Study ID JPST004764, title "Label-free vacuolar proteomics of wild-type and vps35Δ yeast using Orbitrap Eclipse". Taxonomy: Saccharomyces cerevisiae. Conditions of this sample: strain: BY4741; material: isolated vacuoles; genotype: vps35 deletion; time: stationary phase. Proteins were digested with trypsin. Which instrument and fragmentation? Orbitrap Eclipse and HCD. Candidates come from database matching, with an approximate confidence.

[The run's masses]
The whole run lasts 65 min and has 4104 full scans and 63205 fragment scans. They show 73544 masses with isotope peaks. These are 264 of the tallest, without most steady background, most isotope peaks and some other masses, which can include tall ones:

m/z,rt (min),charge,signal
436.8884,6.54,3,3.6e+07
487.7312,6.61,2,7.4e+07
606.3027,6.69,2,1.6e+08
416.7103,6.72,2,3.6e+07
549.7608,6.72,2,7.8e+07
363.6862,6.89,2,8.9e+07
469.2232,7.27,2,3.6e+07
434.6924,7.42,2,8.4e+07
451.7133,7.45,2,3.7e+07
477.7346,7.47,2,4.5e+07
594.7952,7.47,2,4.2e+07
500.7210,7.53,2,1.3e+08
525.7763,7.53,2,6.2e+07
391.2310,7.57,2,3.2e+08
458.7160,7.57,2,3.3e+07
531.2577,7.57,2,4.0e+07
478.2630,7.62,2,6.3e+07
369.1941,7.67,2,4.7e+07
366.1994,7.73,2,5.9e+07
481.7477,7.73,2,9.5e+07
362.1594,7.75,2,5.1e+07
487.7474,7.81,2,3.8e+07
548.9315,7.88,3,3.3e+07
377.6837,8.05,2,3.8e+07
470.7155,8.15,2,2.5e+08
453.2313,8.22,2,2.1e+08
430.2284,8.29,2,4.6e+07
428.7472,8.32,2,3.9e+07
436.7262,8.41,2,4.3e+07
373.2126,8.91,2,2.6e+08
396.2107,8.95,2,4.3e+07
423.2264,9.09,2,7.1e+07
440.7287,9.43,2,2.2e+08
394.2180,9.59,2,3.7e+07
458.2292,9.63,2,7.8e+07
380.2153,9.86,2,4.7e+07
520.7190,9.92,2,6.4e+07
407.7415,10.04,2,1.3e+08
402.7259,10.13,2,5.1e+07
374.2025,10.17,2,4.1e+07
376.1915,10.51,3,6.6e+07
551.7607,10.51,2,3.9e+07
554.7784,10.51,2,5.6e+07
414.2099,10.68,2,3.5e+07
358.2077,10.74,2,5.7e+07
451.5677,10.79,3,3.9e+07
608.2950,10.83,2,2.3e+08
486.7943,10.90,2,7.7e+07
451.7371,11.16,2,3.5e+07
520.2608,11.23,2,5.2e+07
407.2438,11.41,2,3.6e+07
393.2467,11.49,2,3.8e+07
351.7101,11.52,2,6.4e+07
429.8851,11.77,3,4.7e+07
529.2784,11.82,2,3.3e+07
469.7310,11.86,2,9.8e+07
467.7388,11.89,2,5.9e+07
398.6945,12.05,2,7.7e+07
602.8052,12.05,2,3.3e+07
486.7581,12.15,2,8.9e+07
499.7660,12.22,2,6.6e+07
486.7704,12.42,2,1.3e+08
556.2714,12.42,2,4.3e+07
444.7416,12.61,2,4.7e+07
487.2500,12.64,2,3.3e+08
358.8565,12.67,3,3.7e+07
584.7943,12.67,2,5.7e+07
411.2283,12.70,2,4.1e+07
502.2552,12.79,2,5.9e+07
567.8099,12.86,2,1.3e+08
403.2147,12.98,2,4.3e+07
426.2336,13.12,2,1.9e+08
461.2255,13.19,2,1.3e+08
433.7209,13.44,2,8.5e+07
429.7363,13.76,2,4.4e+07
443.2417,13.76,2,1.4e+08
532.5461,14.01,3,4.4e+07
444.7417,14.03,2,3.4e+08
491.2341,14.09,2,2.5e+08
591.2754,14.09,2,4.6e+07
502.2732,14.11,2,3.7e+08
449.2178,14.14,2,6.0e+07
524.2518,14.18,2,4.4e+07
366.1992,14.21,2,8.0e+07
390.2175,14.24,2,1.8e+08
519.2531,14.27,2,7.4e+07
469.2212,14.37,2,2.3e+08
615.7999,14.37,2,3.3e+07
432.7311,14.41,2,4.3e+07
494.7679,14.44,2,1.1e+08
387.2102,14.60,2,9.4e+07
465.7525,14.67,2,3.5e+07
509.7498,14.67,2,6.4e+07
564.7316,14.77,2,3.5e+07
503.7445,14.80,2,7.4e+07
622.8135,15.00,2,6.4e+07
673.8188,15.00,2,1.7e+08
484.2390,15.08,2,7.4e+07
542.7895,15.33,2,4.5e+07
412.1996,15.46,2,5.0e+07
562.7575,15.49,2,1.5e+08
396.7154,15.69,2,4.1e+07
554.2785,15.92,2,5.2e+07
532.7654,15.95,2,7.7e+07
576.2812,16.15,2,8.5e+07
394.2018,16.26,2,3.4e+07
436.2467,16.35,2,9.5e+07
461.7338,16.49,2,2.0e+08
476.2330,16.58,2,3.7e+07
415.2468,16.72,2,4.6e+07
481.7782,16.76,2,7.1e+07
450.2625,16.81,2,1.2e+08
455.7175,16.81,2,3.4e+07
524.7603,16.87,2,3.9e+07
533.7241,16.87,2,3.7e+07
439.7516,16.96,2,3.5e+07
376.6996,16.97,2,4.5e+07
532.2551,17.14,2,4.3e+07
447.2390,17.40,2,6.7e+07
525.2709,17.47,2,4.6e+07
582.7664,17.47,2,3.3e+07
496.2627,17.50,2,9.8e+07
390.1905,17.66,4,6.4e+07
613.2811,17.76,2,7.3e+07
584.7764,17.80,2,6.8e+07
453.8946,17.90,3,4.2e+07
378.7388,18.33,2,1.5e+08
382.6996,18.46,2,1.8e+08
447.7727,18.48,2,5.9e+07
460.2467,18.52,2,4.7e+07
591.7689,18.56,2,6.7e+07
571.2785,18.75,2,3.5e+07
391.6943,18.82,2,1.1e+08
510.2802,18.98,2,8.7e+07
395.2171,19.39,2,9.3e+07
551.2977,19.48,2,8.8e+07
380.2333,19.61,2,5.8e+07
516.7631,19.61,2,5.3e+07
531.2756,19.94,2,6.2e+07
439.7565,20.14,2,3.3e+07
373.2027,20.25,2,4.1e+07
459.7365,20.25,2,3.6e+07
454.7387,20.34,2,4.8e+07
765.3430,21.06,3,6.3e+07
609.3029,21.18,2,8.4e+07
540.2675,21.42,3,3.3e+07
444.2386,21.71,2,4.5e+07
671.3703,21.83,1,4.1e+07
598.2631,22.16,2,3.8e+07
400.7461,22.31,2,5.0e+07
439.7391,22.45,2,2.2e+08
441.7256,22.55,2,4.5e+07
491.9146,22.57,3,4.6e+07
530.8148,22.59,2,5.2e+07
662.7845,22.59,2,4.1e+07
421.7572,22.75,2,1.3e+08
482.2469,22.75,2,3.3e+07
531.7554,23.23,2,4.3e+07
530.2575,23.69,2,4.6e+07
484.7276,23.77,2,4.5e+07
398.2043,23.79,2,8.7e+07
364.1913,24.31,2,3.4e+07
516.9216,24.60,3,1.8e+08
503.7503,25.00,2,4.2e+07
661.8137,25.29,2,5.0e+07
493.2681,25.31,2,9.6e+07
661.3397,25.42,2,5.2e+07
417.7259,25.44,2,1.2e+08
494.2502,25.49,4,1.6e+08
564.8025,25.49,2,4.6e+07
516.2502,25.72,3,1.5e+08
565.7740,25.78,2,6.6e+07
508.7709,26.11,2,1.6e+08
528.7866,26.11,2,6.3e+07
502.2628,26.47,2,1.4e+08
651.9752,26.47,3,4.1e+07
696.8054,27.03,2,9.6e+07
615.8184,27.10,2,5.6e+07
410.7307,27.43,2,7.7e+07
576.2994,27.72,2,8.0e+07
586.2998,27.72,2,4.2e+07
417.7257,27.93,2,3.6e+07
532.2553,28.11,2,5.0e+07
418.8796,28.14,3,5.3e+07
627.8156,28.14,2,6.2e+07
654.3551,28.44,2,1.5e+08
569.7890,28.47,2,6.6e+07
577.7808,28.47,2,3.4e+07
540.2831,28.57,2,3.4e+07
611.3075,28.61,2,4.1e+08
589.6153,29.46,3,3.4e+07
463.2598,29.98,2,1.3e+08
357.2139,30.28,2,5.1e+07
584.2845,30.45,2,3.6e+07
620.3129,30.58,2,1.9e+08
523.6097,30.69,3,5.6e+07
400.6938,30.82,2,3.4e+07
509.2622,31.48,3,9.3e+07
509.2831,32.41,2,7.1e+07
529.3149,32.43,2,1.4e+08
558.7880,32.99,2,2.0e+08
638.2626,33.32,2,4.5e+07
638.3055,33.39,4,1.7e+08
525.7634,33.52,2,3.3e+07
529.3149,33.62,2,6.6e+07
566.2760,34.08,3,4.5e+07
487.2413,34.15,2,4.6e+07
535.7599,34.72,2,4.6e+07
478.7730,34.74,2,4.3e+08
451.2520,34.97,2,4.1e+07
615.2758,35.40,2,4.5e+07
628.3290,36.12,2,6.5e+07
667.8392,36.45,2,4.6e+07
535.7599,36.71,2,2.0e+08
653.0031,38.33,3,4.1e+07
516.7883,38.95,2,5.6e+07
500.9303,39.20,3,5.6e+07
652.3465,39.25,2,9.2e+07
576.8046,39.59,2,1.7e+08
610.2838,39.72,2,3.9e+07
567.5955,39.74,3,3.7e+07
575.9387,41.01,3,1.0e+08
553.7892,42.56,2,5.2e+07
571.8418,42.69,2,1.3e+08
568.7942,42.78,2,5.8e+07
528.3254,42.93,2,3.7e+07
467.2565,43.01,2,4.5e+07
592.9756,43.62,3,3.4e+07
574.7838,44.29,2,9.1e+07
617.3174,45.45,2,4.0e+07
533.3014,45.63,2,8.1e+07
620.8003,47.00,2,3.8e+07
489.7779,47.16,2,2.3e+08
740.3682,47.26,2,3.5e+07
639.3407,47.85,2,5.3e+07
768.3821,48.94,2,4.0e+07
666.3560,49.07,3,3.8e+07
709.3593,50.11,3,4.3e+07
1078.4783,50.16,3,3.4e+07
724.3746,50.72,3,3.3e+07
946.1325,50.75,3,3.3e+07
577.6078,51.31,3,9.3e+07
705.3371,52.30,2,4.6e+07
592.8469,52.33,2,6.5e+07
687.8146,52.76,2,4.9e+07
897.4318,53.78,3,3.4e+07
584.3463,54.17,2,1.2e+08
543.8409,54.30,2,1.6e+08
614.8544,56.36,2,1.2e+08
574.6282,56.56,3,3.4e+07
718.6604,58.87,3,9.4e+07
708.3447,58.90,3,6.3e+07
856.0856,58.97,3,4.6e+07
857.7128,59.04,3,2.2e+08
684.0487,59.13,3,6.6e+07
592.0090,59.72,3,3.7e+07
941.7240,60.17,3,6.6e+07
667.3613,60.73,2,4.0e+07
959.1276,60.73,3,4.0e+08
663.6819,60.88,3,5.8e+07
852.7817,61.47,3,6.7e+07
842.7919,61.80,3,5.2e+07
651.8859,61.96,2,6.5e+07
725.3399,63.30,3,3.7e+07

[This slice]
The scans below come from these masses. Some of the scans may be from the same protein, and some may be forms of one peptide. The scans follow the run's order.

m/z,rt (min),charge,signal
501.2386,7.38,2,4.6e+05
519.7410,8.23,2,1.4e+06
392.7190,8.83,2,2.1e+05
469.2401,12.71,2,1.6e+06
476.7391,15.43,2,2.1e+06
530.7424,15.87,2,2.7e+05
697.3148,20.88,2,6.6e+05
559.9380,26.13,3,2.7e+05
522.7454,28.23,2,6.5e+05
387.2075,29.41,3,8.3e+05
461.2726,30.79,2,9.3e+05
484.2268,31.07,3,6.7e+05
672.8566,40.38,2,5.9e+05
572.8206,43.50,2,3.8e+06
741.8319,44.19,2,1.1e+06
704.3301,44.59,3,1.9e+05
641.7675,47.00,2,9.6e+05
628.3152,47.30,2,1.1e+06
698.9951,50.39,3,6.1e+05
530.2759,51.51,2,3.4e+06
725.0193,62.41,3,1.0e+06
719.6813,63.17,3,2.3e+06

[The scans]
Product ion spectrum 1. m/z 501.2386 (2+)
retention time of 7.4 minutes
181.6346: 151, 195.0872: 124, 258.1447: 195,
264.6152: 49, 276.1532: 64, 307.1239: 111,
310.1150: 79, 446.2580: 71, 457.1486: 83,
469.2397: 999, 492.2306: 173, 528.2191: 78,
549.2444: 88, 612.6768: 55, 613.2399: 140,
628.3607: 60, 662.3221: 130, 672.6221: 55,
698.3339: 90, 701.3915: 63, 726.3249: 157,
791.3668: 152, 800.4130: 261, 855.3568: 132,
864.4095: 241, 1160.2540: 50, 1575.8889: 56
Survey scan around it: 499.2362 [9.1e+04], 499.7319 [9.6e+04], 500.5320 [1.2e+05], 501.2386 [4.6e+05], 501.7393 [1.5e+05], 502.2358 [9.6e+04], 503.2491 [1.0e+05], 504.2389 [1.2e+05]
What each peak is: 195.0872 (b2), 258.1447 (y2-H2O), 276.1532 (y2), 307.1239 (b6^2+), 310.1150 (b3), 446.2580 (y4), 457.1486 (b4), 469.2397 (precursor-CH4SO^2+), 492.2306 (precursor-H2O^2+), 549.2444 (b6-CH4SO), 613.2399 (b6), 628.3607 (y6-CH4SO), 662.3221 (b7-CH4SO), 726.3249 (b7), 791.3668 (b8-CH4SO), 800.4130 (y8-CH4SO), 855.3568 (b8), 864.4095 (y8)
Sequence: HGDM[Oxidation]VGLEK
Posterior probability: 0.99
Protein: Serine palmitoyltransferase 2 (LCB2, P40970)

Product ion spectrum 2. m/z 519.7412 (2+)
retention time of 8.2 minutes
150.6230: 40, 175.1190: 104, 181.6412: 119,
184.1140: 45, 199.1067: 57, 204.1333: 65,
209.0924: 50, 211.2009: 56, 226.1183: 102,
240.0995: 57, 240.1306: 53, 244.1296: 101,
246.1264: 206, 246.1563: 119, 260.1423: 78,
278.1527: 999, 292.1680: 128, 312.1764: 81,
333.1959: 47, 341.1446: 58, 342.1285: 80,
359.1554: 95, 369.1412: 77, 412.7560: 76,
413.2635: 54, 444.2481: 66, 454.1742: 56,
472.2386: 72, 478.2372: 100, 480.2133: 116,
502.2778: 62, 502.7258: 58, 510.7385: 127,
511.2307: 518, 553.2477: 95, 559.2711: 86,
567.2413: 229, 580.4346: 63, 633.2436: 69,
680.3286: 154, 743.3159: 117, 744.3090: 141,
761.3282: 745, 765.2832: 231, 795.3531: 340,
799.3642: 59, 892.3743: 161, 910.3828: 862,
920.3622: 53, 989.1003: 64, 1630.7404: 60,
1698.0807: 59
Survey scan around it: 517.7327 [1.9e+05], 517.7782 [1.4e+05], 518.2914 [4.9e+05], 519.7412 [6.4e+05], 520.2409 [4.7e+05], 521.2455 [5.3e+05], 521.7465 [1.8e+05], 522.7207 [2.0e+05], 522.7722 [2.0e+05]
What each peak is: 226.1183 (b2-H2O), 244.1296 (b2), 260.1423 (y2-H2O), 278.1527 (y2), 341.1446 (b3-H2O), 342.1285 (b3-NH3), 359.1554 (b3), 472.2386 (b4), 480.2133 (y4), 510.7385 (precursor-H2O^2+), 511.2307 (precursor-NH3^2+), 559.2711 (b5), 567.2413 (y5), 680.3286 (y6), 743.3159 (b7-H2O), 744.3090 (b7-NH3), 761.3282 (b7), 795.3531 (y7), 892.3743 (b8), 910.3828 (y8)
Sequence: KDDLSSDMK
Posterior probability: 0.99
Protein: Vacuolar protein sorting-associated protein 41 (VPS41, P38959)

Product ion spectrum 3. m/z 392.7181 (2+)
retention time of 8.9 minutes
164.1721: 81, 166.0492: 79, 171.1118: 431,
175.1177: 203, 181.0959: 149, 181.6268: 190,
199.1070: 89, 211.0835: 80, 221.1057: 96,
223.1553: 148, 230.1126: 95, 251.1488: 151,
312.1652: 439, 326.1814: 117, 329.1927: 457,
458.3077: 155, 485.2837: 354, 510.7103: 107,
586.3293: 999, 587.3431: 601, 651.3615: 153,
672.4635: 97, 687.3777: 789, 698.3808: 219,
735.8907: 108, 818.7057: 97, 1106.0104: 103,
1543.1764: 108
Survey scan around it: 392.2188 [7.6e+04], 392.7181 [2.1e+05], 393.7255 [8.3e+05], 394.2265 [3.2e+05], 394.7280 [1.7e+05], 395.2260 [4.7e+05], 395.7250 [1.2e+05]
What each peak is: 171.1118 (a2), 175.1177 (y1), 181.0959 (b2-H2O), 199.1070 (b2), 312.1652 (y3-NH3), 329.1927 (y3), 485.2837 (y5), 586.3293 (y6), 687.3777 (y7)
Sequence: PTTGVPGR
Posterior probability: 0.99
Protein: Serine palmitoyltransferase 2 (LCB2, P40970)

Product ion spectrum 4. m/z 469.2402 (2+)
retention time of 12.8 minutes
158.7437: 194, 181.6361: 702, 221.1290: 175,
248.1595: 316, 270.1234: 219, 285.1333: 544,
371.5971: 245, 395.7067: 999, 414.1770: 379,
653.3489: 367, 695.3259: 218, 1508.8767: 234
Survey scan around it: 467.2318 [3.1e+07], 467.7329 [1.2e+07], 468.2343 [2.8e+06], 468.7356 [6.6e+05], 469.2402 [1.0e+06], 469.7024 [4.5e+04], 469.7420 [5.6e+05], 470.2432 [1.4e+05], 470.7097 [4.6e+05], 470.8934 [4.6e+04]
What each peak is: 248.1595 (y2), 285.1333 (b2), 395.7067 (y6^2+), 414.1770 (b3), 653.3489 (y5)
Sequence: FHEYITK
Posterior probability: 0.99
Protein: Vacuolar protein sorting-associated protein 41 (VPS41, P38959)

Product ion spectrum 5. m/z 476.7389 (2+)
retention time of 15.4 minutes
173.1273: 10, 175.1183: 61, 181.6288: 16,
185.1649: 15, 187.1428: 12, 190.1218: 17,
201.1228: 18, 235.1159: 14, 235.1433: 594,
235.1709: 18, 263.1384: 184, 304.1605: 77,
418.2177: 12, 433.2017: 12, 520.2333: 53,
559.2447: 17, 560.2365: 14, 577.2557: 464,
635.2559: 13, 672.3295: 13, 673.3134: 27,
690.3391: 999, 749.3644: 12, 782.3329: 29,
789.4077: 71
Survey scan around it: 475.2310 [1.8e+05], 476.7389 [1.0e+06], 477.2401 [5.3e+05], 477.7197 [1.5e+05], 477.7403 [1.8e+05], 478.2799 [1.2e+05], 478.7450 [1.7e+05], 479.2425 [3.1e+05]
What each peak is: 175.1183 (y1), 235.1433 (a2), 263.1384 (b2), 304.1605 (y2), 433.2017 (y3), 520.2333 (y4), 559.2447 (y5-H2O), 577.2557 (y5), 672.3295 (y6-H2O), 673.3134 (y6-NH3), 690.3391 (y6), 789.4077 (y7)
Sequence: YVIGSEER
Posterior probability: 0.99
Protein: Vacuolar protein sorting-associated protein 41 (VPS41, P38959)

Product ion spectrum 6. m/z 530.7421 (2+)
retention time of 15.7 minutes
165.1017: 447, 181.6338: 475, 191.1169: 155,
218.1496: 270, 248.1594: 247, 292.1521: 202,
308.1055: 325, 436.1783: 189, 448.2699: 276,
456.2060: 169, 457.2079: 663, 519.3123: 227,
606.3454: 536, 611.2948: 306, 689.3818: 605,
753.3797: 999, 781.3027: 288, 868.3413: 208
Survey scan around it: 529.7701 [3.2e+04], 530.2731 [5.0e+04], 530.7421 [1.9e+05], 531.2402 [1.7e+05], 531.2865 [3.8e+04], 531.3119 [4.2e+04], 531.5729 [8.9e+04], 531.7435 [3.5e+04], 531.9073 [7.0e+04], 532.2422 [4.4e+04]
What each peak is: 248.1594 (y2), 308.1055 (b2), 457.2079 (y8^2+), 519.3123 (y5), 606.3454 (y6), 689.3818 (y7-CH4SO), 753.3797 (y7)
Sequence: FC[Carbamidomethyl]M[Oxidation]SASLTK
Posterior probability: 0.99
Protein: Serine palmitoyltransferase 2 (LCB2, P40970)

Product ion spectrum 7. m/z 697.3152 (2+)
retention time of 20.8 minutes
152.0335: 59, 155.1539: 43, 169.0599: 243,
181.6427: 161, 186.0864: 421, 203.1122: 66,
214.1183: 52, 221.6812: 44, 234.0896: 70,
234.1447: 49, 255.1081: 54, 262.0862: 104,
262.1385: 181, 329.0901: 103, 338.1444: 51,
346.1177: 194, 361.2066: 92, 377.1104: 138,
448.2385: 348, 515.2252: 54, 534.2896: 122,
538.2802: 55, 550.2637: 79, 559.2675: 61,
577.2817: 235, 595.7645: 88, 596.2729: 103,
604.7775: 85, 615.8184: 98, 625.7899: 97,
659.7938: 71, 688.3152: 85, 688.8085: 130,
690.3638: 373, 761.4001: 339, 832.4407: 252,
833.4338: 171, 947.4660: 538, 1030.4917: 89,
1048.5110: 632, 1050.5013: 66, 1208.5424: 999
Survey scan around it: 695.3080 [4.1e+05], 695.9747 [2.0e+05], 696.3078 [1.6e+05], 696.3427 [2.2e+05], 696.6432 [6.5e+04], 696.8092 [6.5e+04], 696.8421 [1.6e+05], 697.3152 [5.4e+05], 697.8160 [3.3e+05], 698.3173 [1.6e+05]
What each peak is: 169.0599 (b2-NH3), 186.0864 (b2), 234.0896 (internal-C[Carbamidomethyl]T-CO), 262.0862 (internal-C[Carbamidomethyl]T), 262.1385 (y2), 329.0901 (b3-NH3), 346.1177 (b3), 361.2066 (y3), 377.1104 (internal-C[Carbamidomethyl]TD), 448.2385 (y4), 559.2675 (y5-H2O), 577.2817 (y5), 595.7645 (y11-H2O^2+), 604.7775 (y11^2+), 659.7938 (y12-H2O^2+), 688.3152 (precursor-H2O^2+), 690.3638 (y6), 761.4001 (y7), 832.4407 (y8), 947.4660 (y9), 1030.4917 (y10-H2O), 1048.5110 (y10), 1208.5424 (y11)
Sequence: GQC[Carbamidomethyl]TDAALESVDK
Posterior probability: 0.99
Protein: Serine palmitoyltransferase 2 (LCB2, P40970)

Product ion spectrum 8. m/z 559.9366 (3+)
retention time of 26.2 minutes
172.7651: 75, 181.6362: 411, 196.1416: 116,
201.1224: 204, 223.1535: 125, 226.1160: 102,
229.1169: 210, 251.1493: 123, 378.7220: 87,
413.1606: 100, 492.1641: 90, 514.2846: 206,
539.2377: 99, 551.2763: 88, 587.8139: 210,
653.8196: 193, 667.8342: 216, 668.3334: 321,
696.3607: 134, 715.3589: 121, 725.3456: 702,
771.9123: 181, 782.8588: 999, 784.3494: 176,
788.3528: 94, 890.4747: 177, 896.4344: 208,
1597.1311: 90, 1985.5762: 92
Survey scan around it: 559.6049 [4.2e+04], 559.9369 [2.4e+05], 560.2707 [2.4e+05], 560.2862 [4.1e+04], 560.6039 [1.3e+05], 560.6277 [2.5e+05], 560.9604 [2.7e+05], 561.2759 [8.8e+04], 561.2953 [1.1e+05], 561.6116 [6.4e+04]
What each peak is: 201.1224 (a2), 229.1169 (b2), 514.2846 (y10^2+), 587.8139 (y11^2+), 667.8342 (y12^2+), 668.3334 (y12^2+ iso1), 725.3456 (y13^2+), 782.8588 (y14^2+)
Sequence: IDDC[Carbamidomethyl]FSRPTTGVPGR
Posterior probability: 0.90
Protein: Serine palmitoyltransferase 2 (LCB2, P40970)

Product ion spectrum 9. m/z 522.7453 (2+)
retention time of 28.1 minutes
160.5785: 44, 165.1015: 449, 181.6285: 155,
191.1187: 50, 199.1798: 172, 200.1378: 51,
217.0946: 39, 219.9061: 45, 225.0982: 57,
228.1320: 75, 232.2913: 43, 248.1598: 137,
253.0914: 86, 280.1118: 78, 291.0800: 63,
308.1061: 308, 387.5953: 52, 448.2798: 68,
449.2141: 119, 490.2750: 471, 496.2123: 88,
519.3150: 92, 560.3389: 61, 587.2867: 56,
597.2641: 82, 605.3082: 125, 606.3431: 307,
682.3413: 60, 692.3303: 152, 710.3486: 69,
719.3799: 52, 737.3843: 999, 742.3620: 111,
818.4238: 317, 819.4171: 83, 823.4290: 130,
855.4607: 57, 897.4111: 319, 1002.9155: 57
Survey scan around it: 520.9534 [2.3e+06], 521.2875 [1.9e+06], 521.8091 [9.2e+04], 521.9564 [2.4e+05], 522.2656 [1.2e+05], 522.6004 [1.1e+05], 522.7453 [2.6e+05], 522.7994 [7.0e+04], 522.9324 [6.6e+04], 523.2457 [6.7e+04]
Compared with scan 6, the neutral mass is about 15.99 Da lighter. The peaks in common include scan 6's b2, y2, y5 and y6. Shifted by that mass, divided by the ion's charge: that scan's y7 to 737.3843, y8^2+ to 449.2141.
What each peak is: 248.1598 (y2), 280.1118 (a2), 308.1061 (b2), 448.2798 (y4), 449.2141 (y8^2+), 519.3150 (y5), 606.3431 (y6), 719.3799 (y7-H2O), 737.3843 (y7), 897.4111 (y8)
Sequence: FC[Carbamidomethyl]MSASLTK
Posterior probability: 0.99
Protein: Serine palmitoyltransferase 2 (LCB2, P40970)

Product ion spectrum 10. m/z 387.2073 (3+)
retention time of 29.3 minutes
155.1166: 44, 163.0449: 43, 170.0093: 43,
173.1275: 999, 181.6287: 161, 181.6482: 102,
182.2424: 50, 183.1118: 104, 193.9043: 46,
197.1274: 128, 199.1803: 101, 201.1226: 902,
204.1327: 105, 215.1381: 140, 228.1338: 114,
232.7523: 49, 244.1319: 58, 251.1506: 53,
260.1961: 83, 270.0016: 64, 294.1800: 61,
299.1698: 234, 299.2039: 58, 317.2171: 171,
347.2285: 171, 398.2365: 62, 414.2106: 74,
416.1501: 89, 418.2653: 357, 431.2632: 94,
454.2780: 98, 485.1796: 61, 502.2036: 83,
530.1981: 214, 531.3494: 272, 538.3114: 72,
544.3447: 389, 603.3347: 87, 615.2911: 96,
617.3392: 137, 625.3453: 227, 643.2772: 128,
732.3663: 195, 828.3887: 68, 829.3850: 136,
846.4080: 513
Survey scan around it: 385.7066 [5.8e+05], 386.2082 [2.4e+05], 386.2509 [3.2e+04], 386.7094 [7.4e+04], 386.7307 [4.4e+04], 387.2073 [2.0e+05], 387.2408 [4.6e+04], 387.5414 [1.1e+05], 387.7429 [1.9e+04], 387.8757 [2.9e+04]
What each peak is: 173.1275 (a2), 183.1118 (b2-H2O), 201.1226 (b2), 204.1327 (y2), 228.1338 (internal-IN), 251.1506 (internal-HL), 317.2171 (y3), 414.2106 (internal-YHL), 454.2780 (y4), 530.1981 (internal-NDYH), 617.3392 (y5), 732.3663 (y6), 829.3850 (y7-NH3), 846.4080 (y7)
Sequence: LSINDYHLGK
Posterior probability: 0.99
Protein: Vacuolar protein sorting-associated protein 41 (VPS41, P38959)

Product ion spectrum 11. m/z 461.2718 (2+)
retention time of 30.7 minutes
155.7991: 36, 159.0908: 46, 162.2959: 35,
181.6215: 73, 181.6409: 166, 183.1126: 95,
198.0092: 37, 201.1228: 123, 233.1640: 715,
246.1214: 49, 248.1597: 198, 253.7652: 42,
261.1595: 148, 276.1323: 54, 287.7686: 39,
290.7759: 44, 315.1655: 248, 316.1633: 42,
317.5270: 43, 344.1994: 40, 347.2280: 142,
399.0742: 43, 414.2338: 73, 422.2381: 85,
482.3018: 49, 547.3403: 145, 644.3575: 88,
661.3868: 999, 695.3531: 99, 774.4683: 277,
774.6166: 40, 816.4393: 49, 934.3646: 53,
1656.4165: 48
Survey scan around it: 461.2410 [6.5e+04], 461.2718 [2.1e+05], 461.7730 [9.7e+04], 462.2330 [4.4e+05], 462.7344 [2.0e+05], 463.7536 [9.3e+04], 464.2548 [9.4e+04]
What each peak is: 183.1126 (internal-SL-H2O), 201.1228 (internal-SL), 233.1640 (a2), 248.1597 (y2), 261.1595 (b2), 315.1655 (internal-LNS), 347.2280 (y3), 414.2338 (internal-NSLV), 547.3403 (y5), 644.3575 (y6-NH3), 661.3868 (y6), 774.4683 (y7)
Sequence: FLNSLVTK
Posterior probability: 0.99
Protein: Vacuolar protein sorting-associated protein 41 (VPS41, P38959)

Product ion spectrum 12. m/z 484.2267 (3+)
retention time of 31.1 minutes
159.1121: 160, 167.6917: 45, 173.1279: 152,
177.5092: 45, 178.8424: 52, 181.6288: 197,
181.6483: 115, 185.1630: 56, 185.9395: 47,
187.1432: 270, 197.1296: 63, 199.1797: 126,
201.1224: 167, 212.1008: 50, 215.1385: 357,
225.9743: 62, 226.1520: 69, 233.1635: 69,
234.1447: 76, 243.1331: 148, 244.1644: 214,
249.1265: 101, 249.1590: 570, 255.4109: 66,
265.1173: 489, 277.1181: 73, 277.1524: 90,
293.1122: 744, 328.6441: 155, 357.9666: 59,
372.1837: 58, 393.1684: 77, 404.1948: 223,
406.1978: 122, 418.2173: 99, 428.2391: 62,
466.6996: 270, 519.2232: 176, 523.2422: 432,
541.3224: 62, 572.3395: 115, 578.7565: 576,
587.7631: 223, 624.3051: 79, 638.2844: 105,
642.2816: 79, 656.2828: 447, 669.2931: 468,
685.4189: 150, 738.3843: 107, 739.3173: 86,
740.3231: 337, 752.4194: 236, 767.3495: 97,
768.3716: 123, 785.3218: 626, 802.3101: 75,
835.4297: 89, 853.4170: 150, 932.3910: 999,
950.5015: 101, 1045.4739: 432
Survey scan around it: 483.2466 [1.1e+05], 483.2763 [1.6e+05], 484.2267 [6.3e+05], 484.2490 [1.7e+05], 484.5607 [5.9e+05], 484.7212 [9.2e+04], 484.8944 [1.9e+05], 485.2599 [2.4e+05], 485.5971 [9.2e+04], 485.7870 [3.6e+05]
What each peak is: 215.1385 (internal-EI-CO), 243.1331 (internal-EI), 244.1644 (y2), 249.1590 (a2), 265.1173 (internal-YE-CO), 277.1181 (internal-FE), 277.1524 (b2), 293.1122 (internal-YE), 328.6441 (y5^2+), 393.1684 (y6^2+), 404.1948 (y3), 406.1978 (b3), 466.6996 (y7^2+), 519.2232 (y4), 523.2422 (y8^2+), 578.7565 (y9-H2O^2+), 587.7631 (y9^2+), 656.2828 (y5), 669.2931 (y10^2+), 785.3218 (y6), 932.3910 (y7), 1045.4739 (y8)
Sequence: IYEIFEHDC[Carbamidomethyl]PK
Posterior probability: 0.99
Protein: Vacuolar protein sorting-associated protein 41 (VPS41, P38959)

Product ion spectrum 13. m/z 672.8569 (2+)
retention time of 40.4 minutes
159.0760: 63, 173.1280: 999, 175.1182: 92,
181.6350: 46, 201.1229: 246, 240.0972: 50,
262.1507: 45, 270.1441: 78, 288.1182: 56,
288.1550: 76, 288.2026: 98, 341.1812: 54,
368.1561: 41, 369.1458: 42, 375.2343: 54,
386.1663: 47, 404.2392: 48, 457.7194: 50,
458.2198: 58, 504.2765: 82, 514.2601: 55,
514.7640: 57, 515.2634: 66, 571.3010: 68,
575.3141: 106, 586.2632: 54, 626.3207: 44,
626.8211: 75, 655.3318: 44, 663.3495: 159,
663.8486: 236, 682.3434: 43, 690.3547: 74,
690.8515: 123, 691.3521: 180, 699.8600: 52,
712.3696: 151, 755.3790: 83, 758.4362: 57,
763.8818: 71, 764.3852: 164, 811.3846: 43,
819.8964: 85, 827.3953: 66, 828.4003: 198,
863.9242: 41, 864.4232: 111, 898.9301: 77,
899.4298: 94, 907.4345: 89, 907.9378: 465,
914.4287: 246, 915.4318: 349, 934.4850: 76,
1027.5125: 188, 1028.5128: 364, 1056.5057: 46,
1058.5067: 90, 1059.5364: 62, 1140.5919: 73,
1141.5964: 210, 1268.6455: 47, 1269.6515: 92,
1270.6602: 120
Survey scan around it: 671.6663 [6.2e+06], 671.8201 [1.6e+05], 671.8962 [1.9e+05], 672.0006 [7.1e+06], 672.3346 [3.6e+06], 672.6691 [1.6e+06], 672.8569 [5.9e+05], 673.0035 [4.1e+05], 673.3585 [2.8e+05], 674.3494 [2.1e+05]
What each peak is: 175.1182 (y1), 288.2026 (y2), 341.1812 (b5-H2O^2+), 586.2632 (b4), 663.3495 (precursor-H2O^2+), 663.8486 (precursor-NH3^2+), 758.4362 (y6), 811.3846 (b6-NH3), 828.4003 (b6), 1028.5128 (a8), 1056.5057 (b8), 1059.5364 (y8)
Sequence: QRWDIEEVIR picked at isotope +1
Posterior probability: 0.55
Protein: Serine palmitoyltransferase 2 (LCB2, P40970), if the peptide is right

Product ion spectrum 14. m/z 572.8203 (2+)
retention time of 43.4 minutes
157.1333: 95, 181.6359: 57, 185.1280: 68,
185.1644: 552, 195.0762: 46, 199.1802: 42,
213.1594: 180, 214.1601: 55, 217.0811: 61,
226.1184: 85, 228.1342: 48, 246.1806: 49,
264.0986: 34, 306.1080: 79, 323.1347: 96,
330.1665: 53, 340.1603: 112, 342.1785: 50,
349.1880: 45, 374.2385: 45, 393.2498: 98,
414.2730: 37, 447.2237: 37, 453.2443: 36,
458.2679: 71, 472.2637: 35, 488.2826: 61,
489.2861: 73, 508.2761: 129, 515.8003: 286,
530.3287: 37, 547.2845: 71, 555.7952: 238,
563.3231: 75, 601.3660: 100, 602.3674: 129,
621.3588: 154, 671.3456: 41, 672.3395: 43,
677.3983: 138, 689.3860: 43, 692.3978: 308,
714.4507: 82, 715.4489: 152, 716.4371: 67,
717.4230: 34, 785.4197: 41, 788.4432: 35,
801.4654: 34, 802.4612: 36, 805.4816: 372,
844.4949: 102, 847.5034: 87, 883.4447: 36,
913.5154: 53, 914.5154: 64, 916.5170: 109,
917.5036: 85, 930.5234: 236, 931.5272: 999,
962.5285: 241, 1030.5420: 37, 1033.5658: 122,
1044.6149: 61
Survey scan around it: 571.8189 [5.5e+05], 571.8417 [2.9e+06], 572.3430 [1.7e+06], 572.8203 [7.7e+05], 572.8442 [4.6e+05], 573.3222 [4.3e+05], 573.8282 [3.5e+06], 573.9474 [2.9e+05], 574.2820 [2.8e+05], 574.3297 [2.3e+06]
What each peak is: 195.0762 (b2-NH3), 246.1806 (y2), 323.1347 (b3-NH3), 340.1603 (b3), 393.2498 (y3), 447.2237 (internal-AIDF), 453.2443 (b4), 458.2679 (y8-H2O^2+), 508.2761 (y4), 515.8003 (y9^2+), 621.3588 (y5), 692.3978 (y6), 805.4816 (y7), 916.5170 (y8-NH3)
Sequence: NPQLAIDFVK
Posterior probability: 0.99
Protein: Vacuolar protein sorting-associated protein 41 (VPS41, P38959)
Probable second peptide in the scan: VISEILNNIK (2+), giving 213.1594 (b2), 374.2385 (y3), 488.2826 (y4), 601.3660 (y5), 714.4507 (y6), 930.5234 (y8)

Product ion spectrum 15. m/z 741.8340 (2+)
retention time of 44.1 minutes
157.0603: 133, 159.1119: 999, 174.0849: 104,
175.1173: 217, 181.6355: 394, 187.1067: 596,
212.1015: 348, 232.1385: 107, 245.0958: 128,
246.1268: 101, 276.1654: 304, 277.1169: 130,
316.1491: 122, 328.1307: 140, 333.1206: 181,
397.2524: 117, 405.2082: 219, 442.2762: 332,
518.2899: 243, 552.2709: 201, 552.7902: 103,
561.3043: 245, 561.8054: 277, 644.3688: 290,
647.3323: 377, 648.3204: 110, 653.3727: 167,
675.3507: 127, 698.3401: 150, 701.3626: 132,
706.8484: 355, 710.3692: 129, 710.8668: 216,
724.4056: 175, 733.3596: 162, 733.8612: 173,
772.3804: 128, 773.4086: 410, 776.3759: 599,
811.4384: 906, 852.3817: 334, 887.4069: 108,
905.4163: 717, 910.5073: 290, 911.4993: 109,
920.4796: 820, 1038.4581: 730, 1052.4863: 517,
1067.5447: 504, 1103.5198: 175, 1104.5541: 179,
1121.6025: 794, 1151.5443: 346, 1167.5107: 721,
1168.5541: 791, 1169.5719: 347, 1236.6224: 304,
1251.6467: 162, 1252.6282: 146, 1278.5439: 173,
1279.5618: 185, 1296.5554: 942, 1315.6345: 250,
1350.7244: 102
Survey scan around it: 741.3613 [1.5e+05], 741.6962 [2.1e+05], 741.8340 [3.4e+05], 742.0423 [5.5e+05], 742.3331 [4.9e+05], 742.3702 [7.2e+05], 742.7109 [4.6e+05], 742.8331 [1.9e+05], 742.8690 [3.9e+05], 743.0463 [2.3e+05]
What each peak is: 159.1119 (a2), 175.1173 (y1), 187.1067 (b2), 276.1654 (y2), 316.1491 (b3), 405.2082 (y3), 518.2899 (y4), 647.3323 (y5), 776.3759 (y6), 887.4069 (y7-H2O), 905.4163 (y7), 1052.4863 (y8), 1167.5107 (y9), 1278.5439 (y10-H2O), 1296.5554 (y10)
Sequence: SVEDFEEELETR
Posterior probability: 0.99
Protein: Vacuolar protein sorting-associated protein 41 (VPS41, P38959)

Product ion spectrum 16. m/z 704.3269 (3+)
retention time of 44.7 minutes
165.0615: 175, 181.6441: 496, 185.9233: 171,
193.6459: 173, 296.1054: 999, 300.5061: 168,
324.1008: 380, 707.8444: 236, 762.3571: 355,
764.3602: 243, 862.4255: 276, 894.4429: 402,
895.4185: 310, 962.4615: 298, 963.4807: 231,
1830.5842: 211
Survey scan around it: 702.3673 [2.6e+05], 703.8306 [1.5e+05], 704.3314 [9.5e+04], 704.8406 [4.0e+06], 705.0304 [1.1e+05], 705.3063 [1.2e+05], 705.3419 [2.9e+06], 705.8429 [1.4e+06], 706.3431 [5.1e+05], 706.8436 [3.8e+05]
What each peak is: 296.1054 (a2), 324.1008 (b2), 762.3571 (y8), 764.3602 (y15^2+), 894.4429 (y17^2+), 962.4615 (y10)
Sequence: C[Carbamidomethyl]YLFIDEAHSIGAM[Oxidation]GPTGR
Posterior probability: 0.60
Protein: Serine palmitoyltransferase 2 (LCB2, P40970), if the peptide is right

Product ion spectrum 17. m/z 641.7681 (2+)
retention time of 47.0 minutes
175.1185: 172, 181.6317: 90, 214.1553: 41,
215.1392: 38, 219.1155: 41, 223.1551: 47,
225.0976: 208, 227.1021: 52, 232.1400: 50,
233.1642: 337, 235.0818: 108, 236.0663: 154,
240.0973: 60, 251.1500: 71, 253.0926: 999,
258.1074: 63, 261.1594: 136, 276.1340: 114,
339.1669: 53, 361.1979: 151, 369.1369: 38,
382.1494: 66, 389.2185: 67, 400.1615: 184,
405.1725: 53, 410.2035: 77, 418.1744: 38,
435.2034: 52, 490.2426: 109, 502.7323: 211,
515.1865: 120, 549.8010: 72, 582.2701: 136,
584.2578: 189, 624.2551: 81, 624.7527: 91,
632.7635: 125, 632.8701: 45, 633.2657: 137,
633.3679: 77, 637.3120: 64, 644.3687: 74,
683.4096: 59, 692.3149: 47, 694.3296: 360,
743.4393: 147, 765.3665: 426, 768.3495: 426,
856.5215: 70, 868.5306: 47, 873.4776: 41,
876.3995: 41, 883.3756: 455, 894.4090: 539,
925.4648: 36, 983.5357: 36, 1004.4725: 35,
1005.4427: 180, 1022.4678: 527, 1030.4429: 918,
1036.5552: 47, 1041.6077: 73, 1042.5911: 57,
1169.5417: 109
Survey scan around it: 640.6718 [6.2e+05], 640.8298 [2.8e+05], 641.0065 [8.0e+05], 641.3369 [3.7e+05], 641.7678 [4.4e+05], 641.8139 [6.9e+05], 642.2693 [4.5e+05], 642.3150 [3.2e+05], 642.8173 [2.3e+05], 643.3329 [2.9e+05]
What each peak is: 175.1185 (y1), 225.0976 (a2), 235.0818 (b2-H2O), 253.0926 (b2), 382.1494 (b3-H2O), 400.1615 (b3), 418.1744 (y3-NH3), 435.2034 (y3), 515.1865 (b4), 582.2701 (y4), 584.2578 (y8^2+), 632.7635 (precursor-H2O^2+), 633.2657 (precursor-H2O^2+ iso1), 768.3495 (y5), 883.3756 (y6), 1030.4429 (y7)
Sequence: DHFDWFMER
Posterior probability: 0.99
Protein: Vacuolar protein sorting-associated protein 41 (VPS41, P38959)
Probable second peptide in the scan: IFQEAGFEWR (2+), giving 261.1594 (b2), 361.1979 (y2), 389.2185 (b3), 490.2426 (y3), 637.3120 (y4), 694.3296 (y5), 765.3665 (y6), 894.4090 (y7), 1022.4678 (y8), 1169.5417 (y9)

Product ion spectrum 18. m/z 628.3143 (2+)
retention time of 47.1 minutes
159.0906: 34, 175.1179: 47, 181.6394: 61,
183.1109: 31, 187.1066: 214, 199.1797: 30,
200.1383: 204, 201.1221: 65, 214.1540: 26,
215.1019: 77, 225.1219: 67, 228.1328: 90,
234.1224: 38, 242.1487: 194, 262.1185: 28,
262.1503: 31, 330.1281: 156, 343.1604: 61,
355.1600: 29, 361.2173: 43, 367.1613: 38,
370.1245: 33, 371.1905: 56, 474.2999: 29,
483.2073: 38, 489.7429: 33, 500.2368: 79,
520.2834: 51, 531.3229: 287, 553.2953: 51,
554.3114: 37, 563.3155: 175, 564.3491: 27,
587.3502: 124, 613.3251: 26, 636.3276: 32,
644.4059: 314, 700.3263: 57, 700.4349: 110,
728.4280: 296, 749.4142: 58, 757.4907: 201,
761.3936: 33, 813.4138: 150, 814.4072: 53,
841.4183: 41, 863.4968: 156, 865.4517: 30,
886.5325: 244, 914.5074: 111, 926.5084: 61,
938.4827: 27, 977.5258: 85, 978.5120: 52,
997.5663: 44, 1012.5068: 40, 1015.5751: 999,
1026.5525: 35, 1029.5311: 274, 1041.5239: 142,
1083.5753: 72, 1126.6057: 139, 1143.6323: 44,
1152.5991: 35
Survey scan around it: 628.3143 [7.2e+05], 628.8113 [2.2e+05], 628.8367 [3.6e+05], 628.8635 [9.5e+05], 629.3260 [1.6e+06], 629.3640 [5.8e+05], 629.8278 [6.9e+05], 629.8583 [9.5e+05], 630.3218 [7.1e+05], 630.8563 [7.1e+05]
What each peak is: 187.1066 (a2), 215.1019 (b2), 330.1281 (b3), 553.2953 (y5), 636.3276 (y6-CH4SO), 700.3263 (y6), 749.4142 (y7-CH4SO), 813.4138 (y7), 977.5258 (y9-CH4SO), 1041.5239 (y9)
Sequence: DVDILM[Oxidation]GTFTK
Posterior probability: 0.90
Protein: Serine palmitoyltransferase 2 (LCB2, P40970)
Probable second peptide in the scan: IQEEILGLVSR (2+), giving 175.1179 (y1), 242.1487 (b2), 262.1503 (y2), 361.2173 (y3), 371.1905 (b3), 474.2999 (y4), 500.2368 (b4), 531.3229 (y5), 644.4059 (y6), 757.4907 (y7), 886.5325 (y8), 1015.5751 (y9), 1143.6323 (y10)

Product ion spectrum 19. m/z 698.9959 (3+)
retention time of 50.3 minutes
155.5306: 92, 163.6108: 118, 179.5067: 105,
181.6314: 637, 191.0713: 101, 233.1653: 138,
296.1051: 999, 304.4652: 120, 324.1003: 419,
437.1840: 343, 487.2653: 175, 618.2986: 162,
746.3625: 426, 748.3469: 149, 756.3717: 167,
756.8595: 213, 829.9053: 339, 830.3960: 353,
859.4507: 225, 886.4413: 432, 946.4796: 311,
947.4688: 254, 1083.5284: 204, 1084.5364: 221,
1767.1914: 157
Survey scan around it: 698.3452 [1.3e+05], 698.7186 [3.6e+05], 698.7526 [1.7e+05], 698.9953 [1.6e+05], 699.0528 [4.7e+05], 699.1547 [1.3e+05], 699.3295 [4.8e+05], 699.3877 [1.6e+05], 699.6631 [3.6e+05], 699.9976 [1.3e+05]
What each peak is: 296.1051 (a2), 324.1003 (b2), 437.1840 (b3), 487.2653 (y5), 618.2986 (y6), 746.3625 (y8), 756.3717 (y15^2+), 829.9053 (y16^2+), 859.4507 (y9), 886.4413 (y17^2+), 946.4796 (y10), 1083.5284 (y11), 1084.5364 (y11 iso1)
Sequence: C[Carbamidomethyl]YLFIDEAHSIGAMGPTGR
Posterior probability: 0.99
Protein: Serine palmitoyltransferase 2 (LCB2, P40970)

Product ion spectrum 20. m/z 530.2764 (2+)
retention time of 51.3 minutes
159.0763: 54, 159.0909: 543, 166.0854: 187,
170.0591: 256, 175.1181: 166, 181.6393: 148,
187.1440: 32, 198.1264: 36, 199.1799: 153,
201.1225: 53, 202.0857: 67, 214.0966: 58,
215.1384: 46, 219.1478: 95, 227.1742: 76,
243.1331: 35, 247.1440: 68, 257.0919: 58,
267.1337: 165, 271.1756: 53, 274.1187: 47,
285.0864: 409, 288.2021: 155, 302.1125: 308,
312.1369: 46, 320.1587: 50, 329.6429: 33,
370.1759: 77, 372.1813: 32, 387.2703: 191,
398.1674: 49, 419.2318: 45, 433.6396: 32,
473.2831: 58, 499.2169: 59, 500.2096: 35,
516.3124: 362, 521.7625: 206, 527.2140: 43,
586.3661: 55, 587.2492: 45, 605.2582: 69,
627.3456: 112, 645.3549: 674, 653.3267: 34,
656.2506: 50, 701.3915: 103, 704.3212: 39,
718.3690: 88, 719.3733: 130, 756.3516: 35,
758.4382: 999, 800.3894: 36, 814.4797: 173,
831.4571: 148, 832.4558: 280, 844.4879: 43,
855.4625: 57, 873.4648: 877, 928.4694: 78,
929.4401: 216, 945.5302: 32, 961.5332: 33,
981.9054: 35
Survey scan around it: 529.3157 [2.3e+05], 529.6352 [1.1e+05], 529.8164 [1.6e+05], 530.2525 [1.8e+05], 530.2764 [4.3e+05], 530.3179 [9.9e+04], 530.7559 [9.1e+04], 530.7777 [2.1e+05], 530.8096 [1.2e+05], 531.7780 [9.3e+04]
What each peak is: 159.0909 (imm. W), 175.1181 (y1), 215.1384 (internal-IE-CO), 243.1331 (internal-IE), 271.1756 (y2-NH3), 274.1187 (a2), 288.2021 (y2), 302.1125 (b2), 387.2703 (y3), 516.3124 (y4), 521.7625 (precursor-NH3^2+), 627.3456 (y5-H2O), 645.3549 (y5), 758.4382 (y6), 855.4625 (y7-H2O), 873.4648 (y7)
Sequence: WDIEEVIR
Posterior probability: 0.99
Protein: Serine palmitoyltransferase 2 (LCB2, P40970)

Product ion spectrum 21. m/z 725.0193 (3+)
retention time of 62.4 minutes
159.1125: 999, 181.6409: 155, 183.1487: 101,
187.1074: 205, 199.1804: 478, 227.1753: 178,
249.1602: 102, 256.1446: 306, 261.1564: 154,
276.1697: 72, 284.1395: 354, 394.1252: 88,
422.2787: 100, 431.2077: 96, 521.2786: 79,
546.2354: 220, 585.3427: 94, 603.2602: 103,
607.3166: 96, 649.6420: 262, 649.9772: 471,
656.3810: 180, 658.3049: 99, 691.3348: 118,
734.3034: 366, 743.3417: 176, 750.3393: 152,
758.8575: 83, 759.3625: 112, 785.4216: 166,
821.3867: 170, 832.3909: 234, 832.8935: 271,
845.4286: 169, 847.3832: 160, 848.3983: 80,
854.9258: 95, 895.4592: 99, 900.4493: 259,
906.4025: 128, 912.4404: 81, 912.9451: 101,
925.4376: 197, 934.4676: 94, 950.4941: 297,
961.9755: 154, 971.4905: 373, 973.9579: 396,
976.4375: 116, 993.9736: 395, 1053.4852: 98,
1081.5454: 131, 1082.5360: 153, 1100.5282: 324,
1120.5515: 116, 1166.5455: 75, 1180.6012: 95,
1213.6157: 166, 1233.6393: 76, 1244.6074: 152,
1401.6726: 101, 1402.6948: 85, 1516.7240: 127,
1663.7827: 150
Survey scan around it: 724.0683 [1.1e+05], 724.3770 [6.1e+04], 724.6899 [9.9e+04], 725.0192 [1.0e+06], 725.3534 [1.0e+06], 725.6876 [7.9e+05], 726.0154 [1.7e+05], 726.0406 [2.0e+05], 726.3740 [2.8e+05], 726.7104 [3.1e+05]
What each peak is: 159.1125 (a2), 187.1074 (b2), 261.1564 (y2), 394.1252 (internal-YDD), 521.2786 (y4), 691.3348 (y11^2+), 750.3393 (y6), 821.3867 (y7), 854.9258 (y14^2+), 912.4404 (y15^2+), 912.9451 (y15^2+ iso1), 934.4676 (y8), 961.9755 (y16-CH4SO^2+), 993.9736 (y16^2+), 1081.5454 (y9), 1180.6012 (y10-CH4SO), 1244.6074 (y10)
Sequence: SVYDDVLHYFLANDM[Oxidation]INK
Posterior probability: 0.90
Protein: Vacuolar protein sorting-associated protein 41 (VPS41, P38959)

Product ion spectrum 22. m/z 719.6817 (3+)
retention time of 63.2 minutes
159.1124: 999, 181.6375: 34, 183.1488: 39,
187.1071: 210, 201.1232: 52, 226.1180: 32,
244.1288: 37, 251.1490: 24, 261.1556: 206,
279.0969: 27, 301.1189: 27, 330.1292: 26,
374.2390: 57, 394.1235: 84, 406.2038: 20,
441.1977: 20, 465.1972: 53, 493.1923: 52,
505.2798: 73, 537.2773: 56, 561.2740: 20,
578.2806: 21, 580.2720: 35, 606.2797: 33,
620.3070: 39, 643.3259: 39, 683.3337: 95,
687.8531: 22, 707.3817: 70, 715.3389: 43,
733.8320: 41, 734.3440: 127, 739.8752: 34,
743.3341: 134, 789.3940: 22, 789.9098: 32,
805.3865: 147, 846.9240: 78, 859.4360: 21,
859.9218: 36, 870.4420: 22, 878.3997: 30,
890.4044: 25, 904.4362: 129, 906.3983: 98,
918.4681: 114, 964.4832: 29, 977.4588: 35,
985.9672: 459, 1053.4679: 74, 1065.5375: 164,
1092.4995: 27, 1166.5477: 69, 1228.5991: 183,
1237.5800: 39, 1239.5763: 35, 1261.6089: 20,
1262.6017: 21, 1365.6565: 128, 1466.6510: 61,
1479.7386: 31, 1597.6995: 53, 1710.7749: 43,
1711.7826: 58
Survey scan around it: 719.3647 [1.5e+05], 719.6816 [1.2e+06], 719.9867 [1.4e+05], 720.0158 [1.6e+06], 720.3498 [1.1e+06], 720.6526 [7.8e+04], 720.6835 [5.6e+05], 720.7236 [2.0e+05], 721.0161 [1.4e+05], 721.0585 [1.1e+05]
Relative to scan 21, this peptide measures about 16.01 Da lighter. The peaks in common include scan 21's b2 and y2. Shifted by that mass: that scan's y6 to 734.3440, y7 to 805.3865, y8 to 918.4681, y9 to 1065.5375, y10 to 1228.5991.
What each peak is: 159.1124 (a2), 187.1071 (b2), 244.1288 (y2-NH3), 251.1490 (internal-LH), 261.1556 (y2), 279.0969 (internal-YD), 330.1292 (internal-DDV), 374.2390 (y3), 394.1235 (internal-YDD), 465.1972 (b4), 493.1923 (internal-VYDD), 505.2798 (y4), 620.3070 (y5), 683.3337 (y11^2+), 734.3440 (y6), 739.8752 (y12^2+), 805.3865 (y7), 846.9240 (y14^2+), 904.4362 (y15^2+), 918.4681 (y8), 977.4588 (y16-NH3^2+), 985.9672 (y16^2+), 1065.5375 (y9), 1092.4995 (b9), 1228.5991 (y10), 1239.5763 (b10), 1365.6565 (y11)
Sequence: SVYDDVLHYFLANDMINK
Posterior probability: 0.99
Protein: Vacuolar protein sorting-associated protein 41 (VPS41, P38959)

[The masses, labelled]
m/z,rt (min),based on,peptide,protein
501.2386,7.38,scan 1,HGDM[Oxidation]VGLEK,LCB2
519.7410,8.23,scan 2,KDDLSSDMK,VPS41
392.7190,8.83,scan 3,PTTGVPGR,LCB2
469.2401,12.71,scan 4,FHEYITK,VPS41
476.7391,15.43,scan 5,YVIGSEER,VPS41
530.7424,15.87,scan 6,FC[Carbamidomethyl]M[Oxidation]SASLTK,LCB2
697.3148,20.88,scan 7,GQC[Carbamidomethyl]TDAALESVDK,LCB2
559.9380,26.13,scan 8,IDDC[Carbamidomethyl]FSRPTTGVPGR,LCB2
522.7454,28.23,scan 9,FC[Carbamidomethyl]MSASLTK,LCB2
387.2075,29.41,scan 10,LSINDYHLGK,VPS41
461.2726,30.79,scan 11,FLNSLVTK,VPS41
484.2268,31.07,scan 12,IYEIFEHDC[Carbamidomethyl]PK,VPS41
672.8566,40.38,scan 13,QRWDIEEVIR picked at isotope +1 (uncertain),"LCB2, if the peptide is right"
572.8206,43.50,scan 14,NPQLAIDFVK,VPS41
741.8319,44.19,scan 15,SVEDFEEELETR,VPS41
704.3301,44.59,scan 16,C[Carbamidomethyl]YLFIDEAHSIGAM[Oxidation]GPTGR (uncertain),"LCB2, if the peptide is right"
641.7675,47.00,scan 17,DHFDWFMER,VPS41
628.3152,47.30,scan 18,DVDILM[Oxidation]GTFTK,LCB2
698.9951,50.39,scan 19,C[Carbamidomethyl]YLFIDEAHSIGAMGPTGR,LCB2
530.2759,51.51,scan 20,WDIEEVIR,LCB2
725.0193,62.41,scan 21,SVYDDVLHYFLANDM[Oxidation]INK,VPS41
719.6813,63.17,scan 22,SVYDDVLHYFLANDMINK,VPS41

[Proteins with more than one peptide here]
- Scans 1, 3, 6, 7, 8, 9, 18, 19 and 20: 8 peptides of Serine palmitoyltransferase 2 (LCB2, P40970). These scans cover residues 118-132, 173-185, 269-277, 326-344, 356-366, 497-505 and 540-547 of its 561 residues. Scans 13 and 16 may belong here too.
- Scans 2, 4, 5, 10, 11, 12, 14, 15, 17, 21 and 22: 10 peptides of Vacuolar protein sorting-associated protein 41 (VPS41, P38959). These scans cover residues 247-255, 469-478, 505-513, 525-532, 539-546, 611-635, 642-653, 765-775 and 868-877 of its 992 residues.